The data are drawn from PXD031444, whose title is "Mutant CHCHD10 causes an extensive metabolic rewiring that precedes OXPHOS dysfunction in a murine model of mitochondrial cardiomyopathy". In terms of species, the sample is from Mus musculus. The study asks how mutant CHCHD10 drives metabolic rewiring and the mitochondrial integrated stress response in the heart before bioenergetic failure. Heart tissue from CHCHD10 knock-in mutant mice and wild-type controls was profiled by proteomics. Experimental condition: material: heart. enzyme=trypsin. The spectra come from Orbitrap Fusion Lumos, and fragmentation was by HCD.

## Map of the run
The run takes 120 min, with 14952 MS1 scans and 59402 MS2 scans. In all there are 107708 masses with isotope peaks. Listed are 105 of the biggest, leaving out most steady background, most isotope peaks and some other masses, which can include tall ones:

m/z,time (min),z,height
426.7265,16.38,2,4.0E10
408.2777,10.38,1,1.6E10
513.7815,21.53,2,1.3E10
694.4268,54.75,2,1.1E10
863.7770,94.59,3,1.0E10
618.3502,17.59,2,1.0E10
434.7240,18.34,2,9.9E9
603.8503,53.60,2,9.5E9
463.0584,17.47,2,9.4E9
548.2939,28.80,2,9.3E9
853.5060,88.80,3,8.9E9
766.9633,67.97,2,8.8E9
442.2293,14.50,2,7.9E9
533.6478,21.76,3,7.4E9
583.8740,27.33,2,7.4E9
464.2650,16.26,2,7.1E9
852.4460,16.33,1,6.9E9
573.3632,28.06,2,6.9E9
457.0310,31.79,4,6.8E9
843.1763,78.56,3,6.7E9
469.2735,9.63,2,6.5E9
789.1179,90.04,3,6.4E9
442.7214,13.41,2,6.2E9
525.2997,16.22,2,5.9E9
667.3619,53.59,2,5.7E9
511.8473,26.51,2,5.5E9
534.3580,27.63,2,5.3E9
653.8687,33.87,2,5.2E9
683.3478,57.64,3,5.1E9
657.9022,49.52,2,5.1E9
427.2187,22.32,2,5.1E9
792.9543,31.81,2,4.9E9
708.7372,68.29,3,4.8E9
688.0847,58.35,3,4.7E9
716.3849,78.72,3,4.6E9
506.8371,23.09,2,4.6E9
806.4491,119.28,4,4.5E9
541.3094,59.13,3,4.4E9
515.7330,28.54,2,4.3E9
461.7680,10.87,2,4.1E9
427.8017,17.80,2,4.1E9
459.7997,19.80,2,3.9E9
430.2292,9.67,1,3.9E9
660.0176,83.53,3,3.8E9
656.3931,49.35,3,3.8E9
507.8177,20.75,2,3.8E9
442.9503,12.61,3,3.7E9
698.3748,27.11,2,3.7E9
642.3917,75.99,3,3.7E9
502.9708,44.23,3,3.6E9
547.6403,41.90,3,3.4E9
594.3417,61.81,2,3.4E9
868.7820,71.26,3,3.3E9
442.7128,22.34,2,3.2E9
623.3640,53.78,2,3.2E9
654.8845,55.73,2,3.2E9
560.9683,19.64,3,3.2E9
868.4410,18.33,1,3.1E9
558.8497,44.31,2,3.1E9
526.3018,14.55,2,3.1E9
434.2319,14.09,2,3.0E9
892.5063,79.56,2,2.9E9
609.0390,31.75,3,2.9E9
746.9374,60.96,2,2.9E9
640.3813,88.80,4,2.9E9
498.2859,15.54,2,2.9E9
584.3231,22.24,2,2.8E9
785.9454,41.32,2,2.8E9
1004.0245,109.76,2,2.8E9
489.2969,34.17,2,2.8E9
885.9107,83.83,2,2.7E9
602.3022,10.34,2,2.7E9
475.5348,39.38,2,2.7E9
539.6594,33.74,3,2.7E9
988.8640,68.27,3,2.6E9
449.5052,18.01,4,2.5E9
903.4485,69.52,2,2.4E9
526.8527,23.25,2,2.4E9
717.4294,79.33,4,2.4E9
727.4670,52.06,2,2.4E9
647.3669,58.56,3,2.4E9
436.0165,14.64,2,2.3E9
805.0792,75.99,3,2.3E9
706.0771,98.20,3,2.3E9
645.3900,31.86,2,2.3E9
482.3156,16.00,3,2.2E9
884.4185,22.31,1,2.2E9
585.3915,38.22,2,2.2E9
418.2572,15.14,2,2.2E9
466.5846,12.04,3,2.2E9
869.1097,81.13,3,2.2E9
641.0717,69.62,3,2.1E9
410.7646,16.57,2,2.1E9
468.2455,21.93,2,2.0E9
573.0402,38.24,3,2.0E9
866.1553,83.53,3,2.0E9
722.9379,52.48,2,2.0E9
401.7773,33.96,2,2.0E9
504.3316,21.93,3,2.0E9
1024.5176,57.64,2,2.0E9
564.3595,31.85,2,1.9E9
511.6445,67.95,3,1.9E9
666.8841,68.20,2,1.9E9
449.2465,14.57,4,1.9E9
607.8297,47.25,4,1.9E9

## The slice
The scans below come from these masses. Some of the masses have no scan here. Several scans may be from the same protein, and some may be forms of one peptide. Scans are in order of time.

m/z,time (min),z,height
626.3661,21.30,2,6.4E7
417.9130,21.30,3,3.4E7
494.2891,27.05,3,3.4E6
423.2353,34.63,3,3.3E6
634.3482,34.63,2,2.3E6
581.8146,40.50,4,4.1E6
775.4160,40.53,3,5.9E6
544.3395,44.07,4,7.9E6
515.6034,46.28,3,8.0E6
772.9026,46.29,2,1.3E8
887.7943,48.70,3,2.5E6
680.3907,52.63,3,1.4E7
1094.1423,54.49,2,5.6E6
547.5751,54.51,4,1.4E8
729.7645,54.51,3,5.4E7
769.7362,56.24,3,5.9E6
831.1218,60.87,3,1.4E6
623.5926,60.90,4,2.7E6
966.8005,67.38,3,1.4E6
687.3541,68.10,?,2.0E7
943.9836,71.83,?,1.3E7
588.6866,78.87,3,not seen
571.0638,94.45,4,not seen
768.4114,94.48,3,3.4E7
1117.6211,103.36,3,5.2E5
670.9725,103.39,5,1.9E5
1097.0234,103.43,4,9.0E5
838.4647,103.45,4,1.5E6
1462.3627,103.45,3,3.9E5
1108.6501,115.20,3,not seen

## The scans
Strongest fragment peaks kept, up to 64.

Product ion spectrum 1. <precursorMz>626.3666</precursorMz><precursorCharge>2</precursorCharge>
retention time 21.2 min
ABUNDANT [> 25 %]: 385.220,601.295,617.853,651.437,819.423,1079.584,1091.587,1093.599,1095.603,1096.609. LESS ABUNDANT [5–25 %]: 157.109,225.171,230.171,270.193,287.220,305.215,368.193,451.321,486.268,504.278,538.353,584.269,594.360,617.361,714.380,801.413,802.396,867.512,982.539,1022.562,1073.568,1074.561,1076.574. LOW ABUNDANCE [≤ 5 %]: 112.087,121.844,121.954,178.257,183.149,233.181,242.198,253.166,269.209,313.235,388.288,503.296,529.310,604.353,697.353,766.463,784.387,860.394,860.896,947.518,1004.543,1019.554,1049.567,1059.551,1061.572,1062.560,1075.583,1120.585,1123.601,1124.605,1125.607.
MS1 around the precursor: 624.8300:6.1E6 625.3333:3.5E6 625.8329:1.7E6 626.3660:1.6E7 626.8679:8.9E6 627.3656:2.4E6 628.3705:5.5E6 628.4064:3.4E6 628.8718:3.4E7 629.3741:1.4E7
Explained peaks:
b5	601.295
b3	385.220
parent-NH3 2+	617.853
y3	651.437
y5	867.512
b5-NH3	584.269
y2	538.353
y1	451.321
parent-H2O 2+	617.361
b3-NH3	368.193
cleaved tag	305.215
b7	801.413
b6	714.380
y6	982.539
b2	270.193
b4	486.268
y4	766.463
b2-NH3	253.166
a2	242.198
b6-NH3	697.353
imm R-NH3	112.087
b7-NH3	784.387
Best match: RIDTDLSK[TMTpro] 99%

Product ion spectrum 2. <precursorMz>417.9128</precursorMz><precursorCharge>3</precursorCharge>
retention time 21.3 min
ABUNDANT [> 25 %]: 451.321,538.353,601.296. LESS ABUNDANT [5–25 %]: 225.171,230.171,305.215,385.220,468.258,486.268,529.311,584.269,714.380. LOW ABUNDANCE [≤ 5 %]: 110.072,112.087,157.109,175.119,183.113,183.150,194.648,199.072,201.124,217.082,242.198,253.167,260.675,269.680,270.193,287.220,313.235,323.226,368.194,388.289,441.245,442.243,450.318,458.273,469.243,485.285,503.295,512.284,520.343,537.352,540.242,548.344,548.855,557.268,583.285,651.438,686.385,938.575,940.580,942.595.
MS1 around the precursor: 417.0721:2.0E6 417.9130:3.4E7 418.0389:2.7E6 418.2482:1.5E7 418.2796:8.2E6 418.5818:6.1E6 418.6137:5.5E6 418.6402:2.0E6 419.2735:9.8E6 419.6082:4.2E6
The same neutral mass as scan 1, in a different charge state and at about the same time. The peaks in common include that scan's b2, b3, b4, b5, b6, y1, y2 and y3.
Explained peaks:
b5	601.296
y1	451.321
y2	538.353
b3	385.220
b4	486.268
b5-NH3	584.269
cleaved tag	305.215
b4-H2O	468.258
b6	714.380
b2	270.193
b3-NH3	368.194
b5-H2O	583.285
y2 2+	269.680
a6	686.385
a4	458.273
a2	242.198
imm R-NH3	112.087
y2-H2O	520.343
int LS	201.124
int LS-H2O	183.113
int DT-H2O	199.072
b2-NH3	253.167
y3	651.438
b4-NH3	469.243
y2-H2O 2+	260.675
int DT	217.082
Best match: RIDTDLSK[TMTpro] 99%

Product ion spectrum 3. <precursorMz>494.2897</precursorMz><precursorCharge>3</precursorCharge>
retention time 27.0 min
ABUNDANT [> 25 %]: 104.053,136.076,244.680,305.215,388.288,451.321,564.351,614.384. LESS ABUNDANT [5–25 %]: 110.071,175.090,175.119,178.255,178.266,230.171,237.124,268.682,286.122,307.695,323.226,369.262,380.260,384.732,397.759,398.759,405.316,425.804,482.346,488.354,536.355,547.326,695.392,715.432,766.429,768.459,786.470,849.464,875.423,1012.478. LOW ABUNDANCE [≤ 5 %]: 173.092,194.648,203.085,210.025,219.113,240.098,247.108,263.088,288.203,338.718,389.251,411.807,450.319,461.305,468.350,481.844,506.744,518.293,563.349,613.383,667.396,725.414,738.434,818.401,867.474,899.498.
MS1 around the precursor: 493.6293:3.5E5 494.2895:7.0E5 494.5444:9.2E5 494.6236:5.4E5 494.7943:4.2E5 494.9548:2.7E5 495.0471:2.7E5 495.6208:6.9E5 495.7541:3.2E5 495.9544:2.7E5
Explained peaks:
y1	451.321
b2	564.351
y2	614.384
cleaved tag	305.215
imm M	104.053
imm Y	136.076
b3	695.392
y3	715.432
a2	536.355
b4	766.429
a1	405.316
y4-H2O	768.459
b2-NH3	547.326
y4	786.470
y2 2+	307.695
int MA-CO	175.090
y4-H2O 2+	384.732
b5-H2O	849.464
int MA	203.085
a3	667.396
int AT	173.092
a4	738.434
b5	867.474
y5-H2O	899.498
int MM	263.088
Best match: K[TMTpro]MMATYK[TMTpro] 70% or [TMTpro]-KMMATYK[TMTpro] 5%
The doubt is over which residue is modified.

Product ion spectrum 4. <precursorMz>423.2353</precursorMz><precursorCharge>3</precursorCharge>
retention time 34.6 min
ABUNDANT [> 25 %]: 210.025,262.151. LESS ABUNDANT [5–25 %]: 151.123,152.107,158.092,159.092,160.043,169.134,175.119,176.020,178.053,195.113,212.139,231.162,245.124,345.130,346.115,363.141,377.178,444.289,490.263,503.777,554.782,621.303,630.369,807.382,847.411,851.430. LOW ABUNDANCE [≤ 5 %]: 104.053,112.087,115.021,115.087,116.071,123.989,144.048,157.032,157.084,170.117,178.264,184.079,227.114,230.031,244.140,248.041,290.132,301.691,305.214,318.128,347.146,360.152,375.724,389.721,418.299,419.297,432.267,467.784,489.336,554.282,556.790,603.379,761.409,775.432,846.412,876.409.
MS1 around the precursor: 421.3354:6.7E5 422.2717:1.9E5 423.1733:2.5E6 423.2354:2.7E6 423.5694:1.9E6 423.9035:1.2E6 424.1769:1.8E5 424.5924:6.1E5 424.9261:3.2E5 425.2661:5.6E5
Explained peaks:
y2	262.151
y1	175.119
b5 2+	503.777
y6	807.382
imm W	159.092
y5	621.303
y1-NH3	158.092
y2-NH3	245.124
b2-NH3	630.369
y4	490.263
y3	377.178
b1 2+	231.162
imm R-NH3	112.087
cleaved tag	305.214
y2-H2O	244.140
imm M	104.053
b3 2+	389.721
b3-NH3	761.409
int WM	318.128
y3-NH3	360.152
int WM-CO	290.132
Best match: [TMTpro]-RWMIDSR 99%

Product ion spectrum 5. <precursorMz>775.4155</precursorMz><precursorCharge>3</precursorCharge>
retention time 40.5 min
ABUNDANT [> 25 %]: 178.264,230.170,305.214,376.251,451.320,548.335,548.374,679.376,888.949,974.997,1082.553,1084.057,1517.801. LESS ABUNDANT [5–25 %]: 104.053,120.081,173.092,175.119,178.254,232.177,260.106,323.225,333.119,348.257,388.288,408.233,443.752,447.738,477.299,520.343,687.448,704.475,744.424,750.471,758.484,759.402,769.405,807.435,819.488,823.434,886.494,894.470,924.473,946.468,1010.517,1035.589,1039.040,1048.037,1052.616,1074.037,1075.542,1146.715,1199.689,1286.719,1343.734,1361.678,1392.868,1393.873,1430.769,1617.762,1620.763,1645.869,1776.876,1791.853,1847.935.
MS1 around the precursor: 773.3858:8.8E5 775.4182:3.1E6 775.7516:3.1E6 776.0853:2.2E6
Explained peaks:
y2	548.374
b1	376.251
b4	679.376
y11	1517.801
b3	548.335
cleaved tag	305.214
y15 2+	974.997
y1	451.320
b5	807.435
y10	1430.769
b2	477.299
y9	1343.734
b14	1776.876
a1	348.257
y12	1645.869
b6	894.470
y11 2+	759.402
y7	1199.689
y8	1286.719
y14	1847.935
y12 2+	823.434
y3-NH3	687.448
y14 2+	924.473
parent-H2O 3+	769.405
b13	1620.763
y6	1052.616
int MQ	260.106
y3	704.475
imm M	104.053
y4-NH3	758.484
a3	520.343
y6-NH3	1035.589
int TA	173.092
imm F	120.081
Best match: [TMTpro]-ATAMQSSGSFNYARPK[TMTpro] 99%

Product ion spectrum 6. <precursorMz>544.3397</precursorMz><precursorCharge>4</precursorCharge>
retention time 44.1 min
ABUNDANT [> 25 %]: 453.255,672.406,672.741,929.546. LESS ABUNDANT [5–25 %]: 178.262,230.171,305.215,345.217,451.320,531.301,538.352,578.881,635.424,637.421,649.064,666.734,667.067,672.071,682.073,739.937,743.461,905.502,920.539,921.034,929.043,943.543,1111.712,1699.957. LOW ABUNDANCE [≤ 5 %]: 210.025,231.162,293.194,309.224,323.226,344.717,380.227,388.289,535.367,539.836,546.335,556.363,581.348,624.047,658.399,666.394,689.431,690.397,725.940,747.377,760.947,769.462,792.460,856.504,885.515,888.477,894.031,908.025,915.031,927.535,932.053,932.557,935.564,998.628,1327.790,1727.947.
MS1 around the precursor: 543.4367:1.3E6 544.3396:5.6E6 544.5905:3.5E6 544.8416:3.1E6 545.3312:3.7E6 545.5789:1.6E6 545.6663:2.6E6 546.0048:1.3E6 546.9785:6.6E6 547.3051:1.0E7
Explained peaks:
b3-NH3	672.406
b5 2+	453.255
b3 2+	345.217
y2	538.352
y1	451.320
y6 2+	635.424
y3	637.421
y8 2+	743.461
y5 2+	578.881
b5	905.502
cleaved tag	305.215
b3	689.431
b5-NH3	888.477
y4 2+	535.367
parent-H2O 4+	539.836
b8-NH3 2+	760.947
b1 2+	231.162
b8 2+	769.462
y9-NH3 2+	792.460
b9 3+	546.335
Best match: [TMTpro]-RIDTDLSK[TMTpro]VSK[TMTpro] 99%

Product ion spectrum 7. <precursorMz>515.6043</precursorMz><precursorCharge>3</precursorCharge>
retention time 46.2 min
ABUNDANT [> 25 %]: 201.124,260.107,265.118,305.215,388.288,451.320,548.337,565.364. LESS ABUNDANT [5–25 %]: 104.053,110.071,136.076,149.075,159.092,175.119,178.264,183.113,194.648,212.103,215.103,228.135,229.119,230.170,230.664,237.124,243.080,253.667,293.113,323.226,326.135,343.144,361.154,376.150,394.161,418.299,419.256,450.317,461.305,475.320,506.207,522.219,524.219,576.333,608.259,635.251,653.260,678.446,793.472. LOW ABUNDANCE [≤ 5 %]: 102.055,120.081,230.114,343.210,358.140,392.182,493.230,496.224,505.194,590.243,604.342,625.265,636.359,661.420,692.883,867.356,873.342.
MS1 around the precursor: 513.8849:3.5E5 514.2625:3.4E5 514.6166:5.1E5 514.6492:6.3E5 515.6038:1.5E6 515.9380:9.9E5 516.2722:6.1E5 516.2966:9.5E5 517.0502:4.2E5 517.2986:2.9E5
Explained peaks:
y1	451.320
y2	565.364
cleaved tag	305.215
b2	260.107
y2-NH3	548.337
int EV-CO	201.124
int TY	265.118
int TY-CO	237.124
b3	361.154
int TYE	394.161
b3-H2O	343.144
b5	653.260
int YE	293.113
imm M	104.053
imm Y	136.076
b4-H2O	506.207
y3	678.446
int VD	215.103
int EV	229.119
b5-H2O	635.251
y4	793.472
b4	524.219
int TYE-H2O	376.150
b2-NH3	243.080
int QT-H2O	212.103
int LN	228.135
int QTYE	522.219
a5	625.265
b7	867.356
y3-NH3	661.420
int TYEV	493.230
int QT	230.114
int YEV	392.182
a4	496.224
imm E	102.055
Best match: MQTYEVDLNK[TMTpro] 99%

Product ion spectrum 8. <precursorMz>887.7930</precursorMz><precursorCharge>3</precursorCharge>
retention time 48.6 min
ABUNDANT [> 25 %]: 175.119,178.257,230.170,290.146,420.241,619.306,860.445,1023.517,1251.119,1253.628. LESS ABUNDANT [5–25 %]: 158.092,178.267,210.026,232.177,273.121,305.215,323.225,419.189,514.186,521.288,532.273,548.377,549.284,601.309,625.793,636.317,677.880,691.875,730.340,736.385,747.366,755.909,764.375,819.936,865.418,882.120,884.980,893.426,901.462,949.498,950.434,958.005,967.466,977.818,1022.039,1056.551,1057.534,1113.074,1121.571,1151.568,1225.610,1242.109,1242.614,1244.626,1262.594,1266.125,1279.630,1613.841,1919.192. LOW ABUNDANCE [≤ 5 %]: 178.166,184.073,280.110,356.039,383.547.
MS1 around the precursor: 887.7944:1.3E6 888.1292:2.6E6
Explained peaks:
y1	175.119
y2	290.146
b1	420.241
y5	619.306
y8	1023.517
y7	860.445
b9 2+	819.936
y6	747.366
b5	893.426
y10	1279.630
b2	549.284
y9	1151.568
b7 2+	691.875
y16 2+	1121.571
cleaved tag	305.215
y12 2+	884.980
b3	636.317
b4	764.375
parent-NH3 3+	882.120
b10 2+	901.462
y3	419.189
b8 2+	755.909
b6	950.434
y6-NH3	730.340
b11 2+	958.005
y10-NH3	1262.594
y1-NH3	158.092
y4	532.273
a2	521.288
b13-H2O 2+	1056.551
a4	736.385
a5	865.418
b12 2+	1022.039
y2-NH3	273.121
y13 2+	949.498
Best match: [TMTpro]-DESQEGK[TMTpro]QQYLQSIEDR 99%

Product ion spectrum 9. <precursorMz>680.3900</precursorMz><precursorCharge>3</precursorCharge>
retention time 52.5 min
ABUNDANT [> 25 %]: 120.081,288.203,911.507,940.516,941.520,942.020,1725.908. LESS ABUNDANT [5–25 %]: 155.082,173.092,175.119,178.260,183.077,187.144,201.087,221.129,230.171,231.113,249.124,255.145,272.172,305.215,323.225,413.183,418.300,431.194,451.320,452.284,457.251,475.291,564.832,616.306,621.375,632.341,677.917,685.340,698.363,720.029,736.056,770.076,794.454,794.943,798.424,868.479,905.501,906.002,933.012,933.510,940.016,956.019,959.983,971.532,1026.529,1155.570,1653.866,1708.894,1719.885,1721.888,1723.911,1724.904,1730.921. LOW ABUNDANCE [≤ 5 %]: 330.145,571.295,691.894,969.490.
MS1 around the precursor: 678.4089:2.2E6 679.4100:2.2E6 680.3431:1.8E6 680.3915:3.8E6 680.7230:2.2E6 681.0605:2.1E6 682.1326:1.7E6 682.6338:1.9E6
Explained peaks:
imm F	120.081
y8	911.507
b4 2+	564.832
y1	175.119
y2-NH3	255.145
y2	272.172
cleaved tag	305.215
y9	1026.529
b5 2+	621.375
y7	798.424
b1	452.284
y6	685.340
b6 2+	677.917
y4	457.251
y10	1155.570
y5	571.295
Best match: [TMTpro]-FK[TMTpro]EDLLNNGQPR 99%

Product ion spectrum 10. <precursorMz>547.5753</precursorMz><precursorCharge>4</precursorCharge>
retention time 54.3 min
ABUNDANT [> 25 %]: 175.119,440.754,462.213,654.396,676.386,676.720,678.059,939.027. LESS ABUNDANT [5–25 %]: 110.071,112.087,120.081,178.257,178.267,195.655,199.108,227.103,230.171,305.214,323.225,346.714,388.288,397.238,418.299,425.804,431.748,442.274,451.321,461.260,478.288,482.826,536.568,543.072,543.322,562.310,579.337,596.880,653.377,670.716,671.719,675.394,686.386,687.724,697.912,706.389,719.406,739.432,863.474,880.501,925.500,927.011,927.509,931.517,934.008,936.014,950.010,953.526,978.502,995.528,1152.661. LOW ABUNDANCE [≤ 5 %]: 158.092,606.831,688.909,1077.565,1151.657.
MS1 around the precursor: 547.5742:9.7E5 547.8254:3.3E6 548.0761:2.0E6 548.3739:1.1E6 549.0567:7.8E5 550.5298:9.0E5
Explained peaks:
y7 2+	440.754
y1	175.119
b6 2+	654.396
b3 2+	482.826
y4-NH3	562.310
cleaved tag	305.214
y7	880.501
b2 2+	425.804
b1	418.299
y8-NH3	978.502
b5 2+	596.880
y4	579.337
parent-NH3 4+	543.322
y7-NH3	863.474
b8-H2O 2+	739.432
b7 2+	697.912
y5-NH3	675.394
y8	995.528
imm F	120.081
y3-NH3	461.260
y6 2+	397.238
imm R-NH3	112.087
y3	478.288
parent-H2O 4+	543.072
y7-H2O 2+	431.748
y5 2+	346.714
b7-H2O 2+	688.909
y9-NH3	1077.565
y1-NH3	158.092
Best match: [TMTpro]-IK[TMTpro]NEVDSTLTFRR 99%

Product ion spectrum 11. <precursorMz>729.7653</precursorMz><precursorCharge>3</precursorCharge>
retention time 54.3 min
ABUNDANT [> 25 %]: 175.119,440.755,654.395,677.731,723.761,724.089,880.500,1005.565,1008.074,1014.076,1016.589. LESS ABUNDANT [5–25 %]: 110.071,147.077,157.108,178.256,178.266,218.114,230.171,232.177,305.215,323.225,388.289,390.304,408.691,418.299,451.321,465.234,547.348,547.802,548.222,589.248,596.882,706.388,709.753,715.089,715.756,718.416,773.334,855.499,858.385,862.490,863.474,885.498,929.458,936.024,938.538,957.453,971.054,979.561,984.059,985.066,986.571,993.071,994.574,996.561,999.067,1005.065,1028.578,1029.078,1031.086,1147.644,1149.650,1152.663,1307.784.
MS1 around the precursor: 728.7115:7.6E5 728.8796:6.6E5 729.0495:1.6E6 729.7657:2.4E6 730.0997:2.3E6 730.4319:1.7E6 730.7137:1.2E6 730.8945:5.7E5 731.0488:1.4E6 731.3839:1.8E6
The same neutral mass as scan 10, at another charge and at about the same time. The peaks in common include that scan's b1, b5 2+, b6 2+, y1, y7 and y7 2+.
Explained peaks:
y1	175.119
parent-NH3 3+	724.089
y7	880.500
y7 2+	440.755
parent-H2O 3+	723.761
b6 2+	654.395
b4 2+	547.348
cleaved tag	305.215
b1	418.299
b6	1307.784
y7-NH3	863.474
b5 2+	596.882
a1	390.304
y9 2+	547.802
y12 2+	885.498
b10 2+	855.499
y1-H2O	157.108
y7-H2O	862.490
Best match: [TMTpro]-IK[TMTpro]NEVDSTLTFRR 99%

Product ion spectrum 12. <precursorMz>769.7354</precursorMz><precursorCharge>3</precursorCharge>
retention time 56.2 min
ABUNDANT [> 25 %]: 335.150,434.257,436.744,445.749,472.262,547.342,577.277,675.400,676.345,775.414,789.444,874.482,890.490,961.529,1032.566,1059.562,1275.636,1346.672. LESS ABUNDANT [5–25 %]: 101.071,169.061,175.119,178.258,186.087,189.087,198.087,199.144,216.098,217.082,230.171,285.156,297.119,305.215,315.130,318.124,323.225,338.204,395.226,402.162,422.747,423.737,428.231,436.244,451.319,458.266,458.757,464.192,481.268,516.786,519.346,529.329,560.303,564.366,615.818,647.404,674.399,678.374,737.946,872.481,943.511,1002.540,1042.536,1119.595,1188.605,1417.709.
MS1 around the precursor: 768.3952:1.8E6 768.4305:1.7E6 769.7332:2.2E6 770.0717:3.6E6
Explained peaks:
y6	775.414
b3	675.400
y9	1059.562
y5	676.345
b2	547.342
y2	335.150
y7	874.482
b1	434.257
y11	1275.636
y4	577.277
b6	961.529
b4	789.444
b7	1032.566
y12	1346.672
b5	890.490
int NT-H2O	198.087
y3	464.192
y10	1188.605
y8	1002.540
y1	175.119
int GQ	186.087
y2-NH3	318.124
int SE	217.082
b5-H2O	872.481
cleaved tag	305.215
y13	1417.709
int EGQ-H2O	297.119
int NT	216.098
b2-H2O	529.329
int GQV	285.156
b8	1119.595
a2	519.346
b6-H2O	943.511
imm Q	101.071
int VV	199.144
int SEGQ	402.162
y9-NH3	1042.536
int SE-CO	189.087
a3	647.404
int EGQ	315.130
Best match: [TMTpro]-ELQNTAASEGQVVVLEC[Carbamidomethyl]R 99%

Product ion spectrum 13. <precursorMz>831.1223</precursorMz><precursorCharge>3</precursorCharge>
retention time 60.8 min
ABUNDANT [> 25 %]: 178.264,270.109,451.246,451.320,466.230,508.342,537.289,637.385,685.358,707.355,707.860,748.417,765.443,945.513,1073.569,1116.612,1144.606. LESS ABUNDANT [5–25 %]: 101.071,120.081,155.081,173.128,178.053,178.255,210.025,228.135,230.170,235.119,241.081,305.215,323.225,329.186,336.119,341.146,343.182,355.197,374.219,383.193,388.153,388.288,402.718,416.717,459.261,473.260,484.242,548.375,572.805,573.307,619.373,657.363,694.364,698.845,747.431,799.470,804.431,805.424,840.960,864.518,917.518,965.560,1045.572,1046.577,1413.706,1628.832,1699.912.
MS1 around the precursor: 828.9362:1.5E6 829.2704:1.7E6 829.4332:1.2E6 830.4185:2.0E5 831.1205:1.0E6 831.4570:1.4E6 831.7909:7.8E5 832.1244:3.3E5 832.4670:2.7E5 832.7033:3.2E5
Explained peaks:
y2	508.342
int PGD	270.109
y3	637.385
a9	1116.612
y4	765.443
b9	1144.606
b8	1073.569
y1	451.320
b8 2+	537.289
y4-NH3	748.417
b12 2+ isotope	707.860
b12 2+	707.355
b5	685.358
b3	451.246
b7	945.513
b12	1413.706
y4-H2O 2+	374.219
imm F	120.081
b9 2+ isotope	573.307
y5	864.518
b9 2+	572.805
cleaved tag	305.215
b6 2+	416.717
a7	917.518
int APGD	341.146
int PGDL	383.193
y3-H2O	619.373
y4-H2O	747.431
a5	657.363
y6	965.560
b14-H2O 2+	805.424
b7 2+	473.260
b5 2+	343.182
imm Q	101.071
int PHFLQA	694.364
int PGDLT	484.242
int VQ	228.135
a8 isotope	1046.577
b12-NH3 2+	698.845
a8	1045.572
int PG	155.081
int PH	235.119
Best match: FFRPHFLQAPGDLTVQEGK[TMTpro] 99%

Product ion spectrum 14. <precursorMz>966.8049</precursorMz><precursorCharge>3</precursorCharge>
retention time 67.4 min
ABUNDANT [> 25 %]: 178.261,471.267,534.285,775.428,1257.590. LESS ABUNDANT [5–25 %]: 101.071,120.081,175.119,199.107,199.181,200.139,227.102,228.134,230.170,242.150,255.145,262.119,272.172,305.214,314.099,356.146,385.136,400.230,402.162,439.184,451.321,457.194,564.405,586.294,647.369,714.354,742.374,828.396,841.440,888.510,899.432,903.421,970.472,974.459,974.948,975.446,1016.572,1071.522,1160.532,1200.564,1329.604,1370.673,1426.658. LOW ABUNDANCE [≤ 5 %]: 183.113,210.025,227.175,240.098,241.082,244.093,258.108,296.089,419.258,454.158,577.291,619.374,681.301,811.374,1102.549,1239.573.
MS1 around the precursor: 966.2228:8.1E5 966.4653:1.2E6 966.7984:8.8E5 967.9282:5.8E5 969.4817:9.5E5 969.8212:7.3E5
Explained peaks:
y5	471.267
y9	899.432
y14	1426.658
y1	175.119
y8	828.396
y2	272.172
y11	1071.522
y10	970.472
int LGA	242.150
int EPE	356.146
a2	199.181
y6	586.294
b9	841.440
imm Q	101.071
y7	714.354
y12	1200.564
imm F	120.081
y2-NH3	255.145
y4	400.230
int PEET	457.194
y13	1329.604
b8	742.374
int GAD	244.093
b2	227.175
y8-NH3	811.374
b11	1102.549
Best match: LLGADSANVFNIQEPEETAANQDAGAPR 99%

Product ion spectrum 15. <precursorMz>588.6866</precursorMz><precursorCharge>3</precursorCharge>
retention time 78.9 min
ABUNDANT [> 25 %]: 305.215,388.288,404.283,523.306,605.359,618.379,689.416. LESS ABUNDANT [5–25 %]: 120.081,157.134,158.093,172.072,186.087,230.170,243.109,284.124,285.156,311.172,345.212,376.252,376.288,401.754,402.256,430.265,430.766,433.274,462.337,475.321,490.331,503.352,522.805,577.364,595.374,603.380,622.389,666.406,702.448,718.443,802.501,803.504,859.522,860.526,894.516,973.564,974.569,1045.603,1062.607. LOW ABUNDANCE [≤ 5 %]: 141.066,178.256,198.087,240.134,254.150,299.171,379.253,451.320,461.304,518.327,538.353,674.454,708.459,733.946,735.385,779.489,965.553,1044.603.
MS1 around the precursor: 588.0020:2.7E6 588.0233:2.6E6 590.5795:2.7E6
Explained peaks:
cleaved tag	305.215
b3	603.380
y9-H2O 2+	522.805
y1-NH3	158.093
y9	1062.607
b4	702.448
b1	433.274
y7	894.516
y5	666.406
y8	965.553
y6	779.489
a4	674.454
y9-H2O	1044.603
Best match: [TMTpro]-QLGVPADILQHLR 90%

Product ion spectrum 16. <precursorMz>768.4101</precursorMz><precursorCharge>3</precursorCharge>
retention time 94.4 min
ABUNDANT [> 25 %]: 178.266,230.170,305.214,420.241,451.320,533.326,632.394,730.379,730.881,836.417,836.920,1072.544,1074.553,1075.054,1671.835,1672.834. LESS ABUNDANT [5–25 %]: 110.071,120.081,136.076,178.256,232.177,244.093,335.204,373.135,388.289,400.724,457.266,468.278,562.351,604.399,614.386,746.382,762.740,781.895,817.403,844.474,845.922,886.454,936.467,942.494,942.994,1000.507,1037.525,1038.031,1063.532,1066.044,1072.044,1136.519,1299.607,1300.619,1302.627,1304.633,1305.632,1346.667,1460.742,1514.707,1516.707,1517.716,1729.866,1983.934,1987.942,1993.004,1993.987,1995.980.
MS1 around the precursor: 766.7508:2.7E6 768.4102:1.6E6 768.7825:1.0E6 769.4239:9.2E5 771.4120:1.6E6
Explained peaks: none
Best match: not identified

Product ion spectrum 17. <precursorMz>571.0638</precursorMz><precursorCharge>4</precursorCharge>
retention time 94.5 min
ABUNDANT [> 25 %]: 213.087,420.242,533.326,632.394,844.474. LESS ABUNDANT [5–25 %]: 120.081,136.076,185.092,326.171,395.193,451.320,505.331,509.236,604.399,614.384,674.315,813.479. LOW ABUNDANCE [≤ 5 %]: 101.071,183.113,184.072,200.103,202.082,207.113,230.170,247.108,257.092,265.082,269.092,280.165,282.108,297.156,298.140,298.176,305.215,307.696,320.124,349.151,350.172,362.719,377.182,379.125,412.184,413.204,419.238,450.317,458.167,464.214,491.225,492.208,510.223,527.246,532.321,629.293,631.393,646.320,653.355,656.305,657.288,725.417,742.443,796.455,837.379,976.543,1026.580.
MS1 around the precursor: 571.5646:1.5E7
Explained peaks:
b3	632.394
b2	533.326
int PD	213.087
b1	420.242
b5	844.474
y1	451.320
y2	614.384
imm Y	136.076
a3	604.399
int PDL	326.171
imm F	120.081
a2	505.331
int PDLSNF	674.315
y4	813.479
int PD-CO	185.092
b7-H2O	1026.580
y3	742.443
y3-NH3	725.417
int PDLSN	527.246
y5	976.543
cleaved tag	305.215
int SN-H2O	184.072
int SNF	349.151
int AQ	200.103
int SN	202.082
y2 2+	307.696
int PDLS	413.204
y4-NH3	796.455
imm Q	101.071
Best match: [TMTpro]-DLVPDLSNFYAQYK[TMTpro] 99%

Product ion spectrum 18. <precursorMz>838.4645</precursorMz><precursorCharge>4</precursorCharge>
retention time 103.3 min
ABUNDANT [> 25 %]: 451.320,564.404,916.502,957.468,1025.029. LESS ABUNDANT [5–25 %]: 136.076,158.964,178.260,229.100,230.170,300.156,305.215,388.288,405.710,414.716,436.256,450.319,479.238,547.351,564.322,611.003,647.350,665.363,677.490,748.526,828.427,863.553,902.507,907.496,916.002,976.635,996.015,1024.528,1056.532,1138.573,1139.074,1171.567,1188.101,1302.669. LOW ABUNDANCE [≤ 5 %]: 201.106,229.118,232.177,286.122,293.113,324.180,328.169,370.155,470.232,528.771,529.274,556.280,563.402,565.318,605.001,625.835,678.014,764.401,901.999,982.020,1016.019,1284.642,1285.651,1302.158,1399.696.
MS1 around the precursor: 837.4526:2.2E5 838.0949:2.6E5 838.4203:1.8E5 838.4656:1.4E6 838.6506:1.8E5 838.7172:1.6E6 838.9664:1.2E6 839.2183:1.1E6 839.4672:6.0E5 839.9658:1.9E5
Explained peaks:
y1	451.320
y2	564.404
b12 2+ isotope	1025.029
b10 2+ isotope	916.502
b5	957.468
b3	665.363
y3	677.490
b10 2+	916.002
b12 2+	1024.528
imm Y	136.076
b7	1171.567
y5	863.553
b4	828.427
b11 2+	996.015
cleaved tag	305.215
b1	436.256
y4	748.526
b3-H2O	647.350
b10-NH3 2+	907.496
y6	976.635
b6	1056.532
b17 2+ isotope	1302.669
int LDA	300.156
int PM	229.100
int NK[TMTpro]	547.351
b14 2+	1138.573
b15 2+	1188.101
int GPM	286.122
b17 2+	1302.158
int YE	293.113
b8 isotope	1285.651
int EV	229.118
b12-NH3 2+	1016.019
int PMV	328.169
int PMVLD	556.280
int NK[TMTpro]C[Carbamidomethyl]G	764.401
b8	1284.642
int PM-CO	201.106
Best match: [TMTpro]-MQTYEVDLNK[TMTpro]C[Carbamidomethyl]GPMVLDALIK[TMTpro] 99%

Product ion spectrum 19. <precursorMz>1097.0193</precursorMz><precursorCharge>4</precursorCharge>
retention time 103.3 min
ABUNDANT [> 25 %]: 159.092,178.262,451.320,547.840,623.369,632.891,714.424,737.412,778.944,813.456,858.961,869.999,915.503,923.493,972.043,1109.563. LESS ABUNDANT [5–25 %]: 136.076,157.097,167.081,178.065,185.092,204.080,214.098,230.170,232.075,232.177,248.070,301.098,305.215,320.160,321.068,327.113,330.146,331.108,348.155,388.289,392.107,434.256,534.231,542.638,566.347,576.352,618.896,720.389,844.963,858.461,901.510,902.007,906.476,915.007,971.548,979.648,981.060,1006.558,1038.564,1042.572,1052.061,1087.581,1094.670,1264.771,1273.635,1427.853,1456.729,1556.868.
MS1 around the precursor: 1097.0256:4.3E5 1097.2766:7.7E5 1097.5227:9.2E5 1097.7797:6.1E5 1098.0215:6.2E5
Explained peaks:
b9 2+	858.961
y4	737.412
y3	623.369
y5	923.493
b10 2+	915.503
y1	451.320
b11 2+	972.043
b8 2+	778.944
b6 2+	632.891
b4 2+	547.840
y6	1109.563
imm W	159.092
b7 2+	714.424
b4	1094.670
imm Y	136.076
y9	1456.729
y2	566.347
int PSY-H2O	330.146
int PSY	348.155
b12 2+	1052.061
cleaved tag	305.215
int C[Carbamidomethyl]AC[Carbamidomethyl]	392.107
int PS-H2O	167.081
b13 2+	1087.581
b5 2+	576.352
int C[Carbamidomethyl]C[Carbamidomethyl]	321.068
int C[Carbamidomethyl]S	248.070
y4-NH3	720.389
b6	1264.771
b3	979.648
b1	434.256
int PS	185.092
int C[Carbamidomethyl]A	232.075
int PS-CO	157.097
b7	1427.853
int C[Carbamidomethyl]A-CO	204.080
Best match: [TMTpro]-EK[TMTpro]LDGLYEC[Carbamidomethyl]ILC[Carbamidomethyl]AC[Carbamidomethyl]C[Carbamidomethyl]STSC[Carbamidomethyl]PSYWWNGDK[TMTpro] 99%

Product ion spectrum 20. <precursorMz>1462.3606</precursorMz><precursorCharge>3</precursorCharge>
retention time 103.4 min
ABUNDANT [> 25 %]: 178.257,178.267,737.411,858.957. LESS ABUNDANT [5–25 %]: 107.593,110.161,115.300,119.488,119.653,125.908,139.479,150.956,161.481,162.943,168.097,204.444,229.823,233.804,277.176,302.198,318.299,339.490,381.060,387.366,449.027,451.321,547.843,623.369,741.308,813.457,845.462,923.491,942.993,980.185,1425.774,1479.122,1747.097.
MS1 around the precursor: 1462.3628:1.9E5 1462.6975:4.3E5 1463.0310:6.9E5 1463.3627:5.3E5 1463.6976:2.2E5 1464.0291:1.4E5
Same neutral mass as scan 19, at another charge and at about the same time. The peaks in common include scan 19's b4 2+, b9 2+, y1, y3, y4 and y5.
Explained peaks:
b9 2+	858.957
y4	737.411
y5	923.491
y1	451.321
b4 2+	547.843
y3	623.369
Best match: [TMTpro]-EK[TMTpro]LDGLYEC[Carbamidomethyl]ILC[Carbamidomethyl]AC[Carbamidomethyl]C[Carbamidomethyl]STSC[Carbamidomethyl]PSYWWNGDK[TMTpro] 60%

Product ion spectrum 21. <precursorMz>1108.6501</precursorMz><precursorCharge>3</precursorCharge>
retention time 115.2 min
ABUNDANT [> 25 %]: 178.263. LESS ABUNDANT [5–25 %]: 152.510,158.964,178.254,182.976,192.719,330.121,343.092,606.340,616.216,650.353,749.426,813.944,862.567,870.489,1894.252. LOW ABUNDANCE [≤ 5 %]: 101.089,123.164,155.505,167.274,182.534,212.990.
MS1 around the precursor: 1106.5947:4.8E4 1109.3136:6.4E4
Explained peaks:
b10 2+	813.944
b11 2+	870.489
b9 2+	749.426
b7 2+	650.353
y6	862.567
Best match: [TMTpro]-STDGSK[TMTpro]DVVEIAVPENLVGAILGK[TMTpro] 60%

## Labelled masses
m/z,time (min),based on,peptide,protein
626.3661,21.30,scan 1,RIDTDLSK[TMTpro],Sdhb
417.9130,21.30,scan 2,RIDTDLSK[TMTpro],Sdhb
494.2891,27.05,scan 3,K[TMTpro]MMATYK[TMTpro] (uncertain),"Sdhb, if the peptide is right"
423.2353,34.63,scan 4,[TMTpro]-RWMIDSR,Sdhb
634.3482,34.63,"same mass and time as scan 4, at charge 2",[TMTpro]-RWMIDSR,Sdhb
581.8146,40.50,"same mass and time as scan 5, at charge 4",[TMTpro]-ATAMQSSGSFNYARPK[TMTpro],Palld
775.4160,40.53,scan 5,[TMTpro]-ATAMQSSGSFNYARPK[TMTpro],Palld
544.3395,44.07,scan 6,[TMTpro]-RIDTDLSK[TMTpro]VSK[TMTpro],Sdhb
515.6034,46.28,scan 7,MQTYEVDLNK[TMTpro],Sdhb
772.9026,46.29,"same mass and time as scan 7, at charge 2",MQTYEVDLNK[TMTpro],Sdhb
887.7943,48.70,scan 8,[TMTpro]-DESQEGK[TMTpro]QQYLQSIEDR,Sdhb
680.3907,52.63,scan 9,[TMTpro]-FK[TMTpro]EDLLNNGQPR,Palld
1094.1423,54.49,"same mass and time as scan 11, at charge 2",[TMTpro]-IK[TMTpro]NEVDSTLTFRR,Sdhb
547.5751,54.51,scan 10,[TMTpro]-IK[TMTpro]NEVDSTLTFRR,Sdhb
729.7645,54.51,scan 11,[TMTpro]-IK[TMTpro]NEVDSTLTFRR,Sdhb
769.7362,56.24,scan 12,[TMTpro]-ELQNTAASEGQVVVLEC[Carbamidomethyl]R,Palld
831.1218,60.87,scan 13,FFRPHFLQAPGDLTVQEGK[TMTpro],Palld
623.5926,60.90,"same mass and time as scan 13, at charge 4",FFRPHFLQAPGDLTVQEGK[TMTpro],Palld
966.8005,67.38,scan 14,LLGADSANVFNIQEPEETAANQDAGAPR,Palld
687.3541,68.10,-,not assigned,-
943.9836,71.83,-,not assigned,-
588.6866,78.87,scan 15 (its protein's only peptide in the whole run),[TMTpro]-QLGVPADILQHLR,Yae1d1 (rests on one peptide)
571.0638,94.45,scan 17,[TMTpro]-DLVPDLSNFYAQYK[TMTpro],Sdhb
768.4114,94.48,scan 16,not assigned,-
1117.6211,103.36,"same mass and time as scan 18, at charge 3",[TMTpro]-MQTYEVDLNK[TMTpro]C[Carbamidomethyl]GPMVLDALIK[TMTpro],Sdhb
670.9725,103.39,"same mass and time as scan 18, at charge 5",[TMTpro]-MQTYEVDLNK[TMTpro]C[Carbamidomethyl]GPMVLDALIK[TMTpro],Sdhb
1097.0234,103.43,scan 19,[TMTpro]-EK[TMTpro]LDGLYEC[Carbamidomethyl]ILC[Carbamidomethyl]AC[Carbamidomethyl]C[Carbamidomethyl]STSC[Carbamidomethyl]PSYWWNGDK[TMTpro],Sdhb
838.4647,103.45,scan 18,[TMTpro]-MQTYEVDLNK[TMTpro]C[Carbamidomethyl]GPMVLDALIK[TMTpro],Sdhb
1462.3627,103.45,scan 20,[TMTpro]-EK[TMTpro]LDGLYEC[Carbamidomethyl]ILC[Carbamidomethyl]AC[Carbamidomethyl]C[Carbamidomethyl]STSC[Carbamidomethyl]PSYWWNGDK[TMTpro] (uncertain),"Sdhb, if the peptide is right"
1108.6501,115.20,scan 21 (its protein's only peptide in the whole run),[TMTpro]-STDGSK[TMTpro]DVVEIAVPENLVGAILGK[TMTpro] (uncertain),"Nova1, if the peptide is right (rests on one peptide)"

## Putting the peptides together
- Scans 1, 2, 4, 6, 7, 8, 10, 11, 17, 18 and 19: 9 peptides of Succinate dehydrogenase [ubiquinone] iron-sulfur subunit, mitochondrial (Sdhb, Q9CQA3). These scans cover residues 60-93, 118-128, 140-153, 163-207 and 219-225 of its 282 residues. Scans 3 and 20 may belong here too.
- Scans 5, 9, 12, 13 and 14: 5 peptides of Palladin (Palld, Q9ET54). These scans cover residues 453-470, 736-751, 922-933, 944-971 and 1157-1175 of its 1408 residues.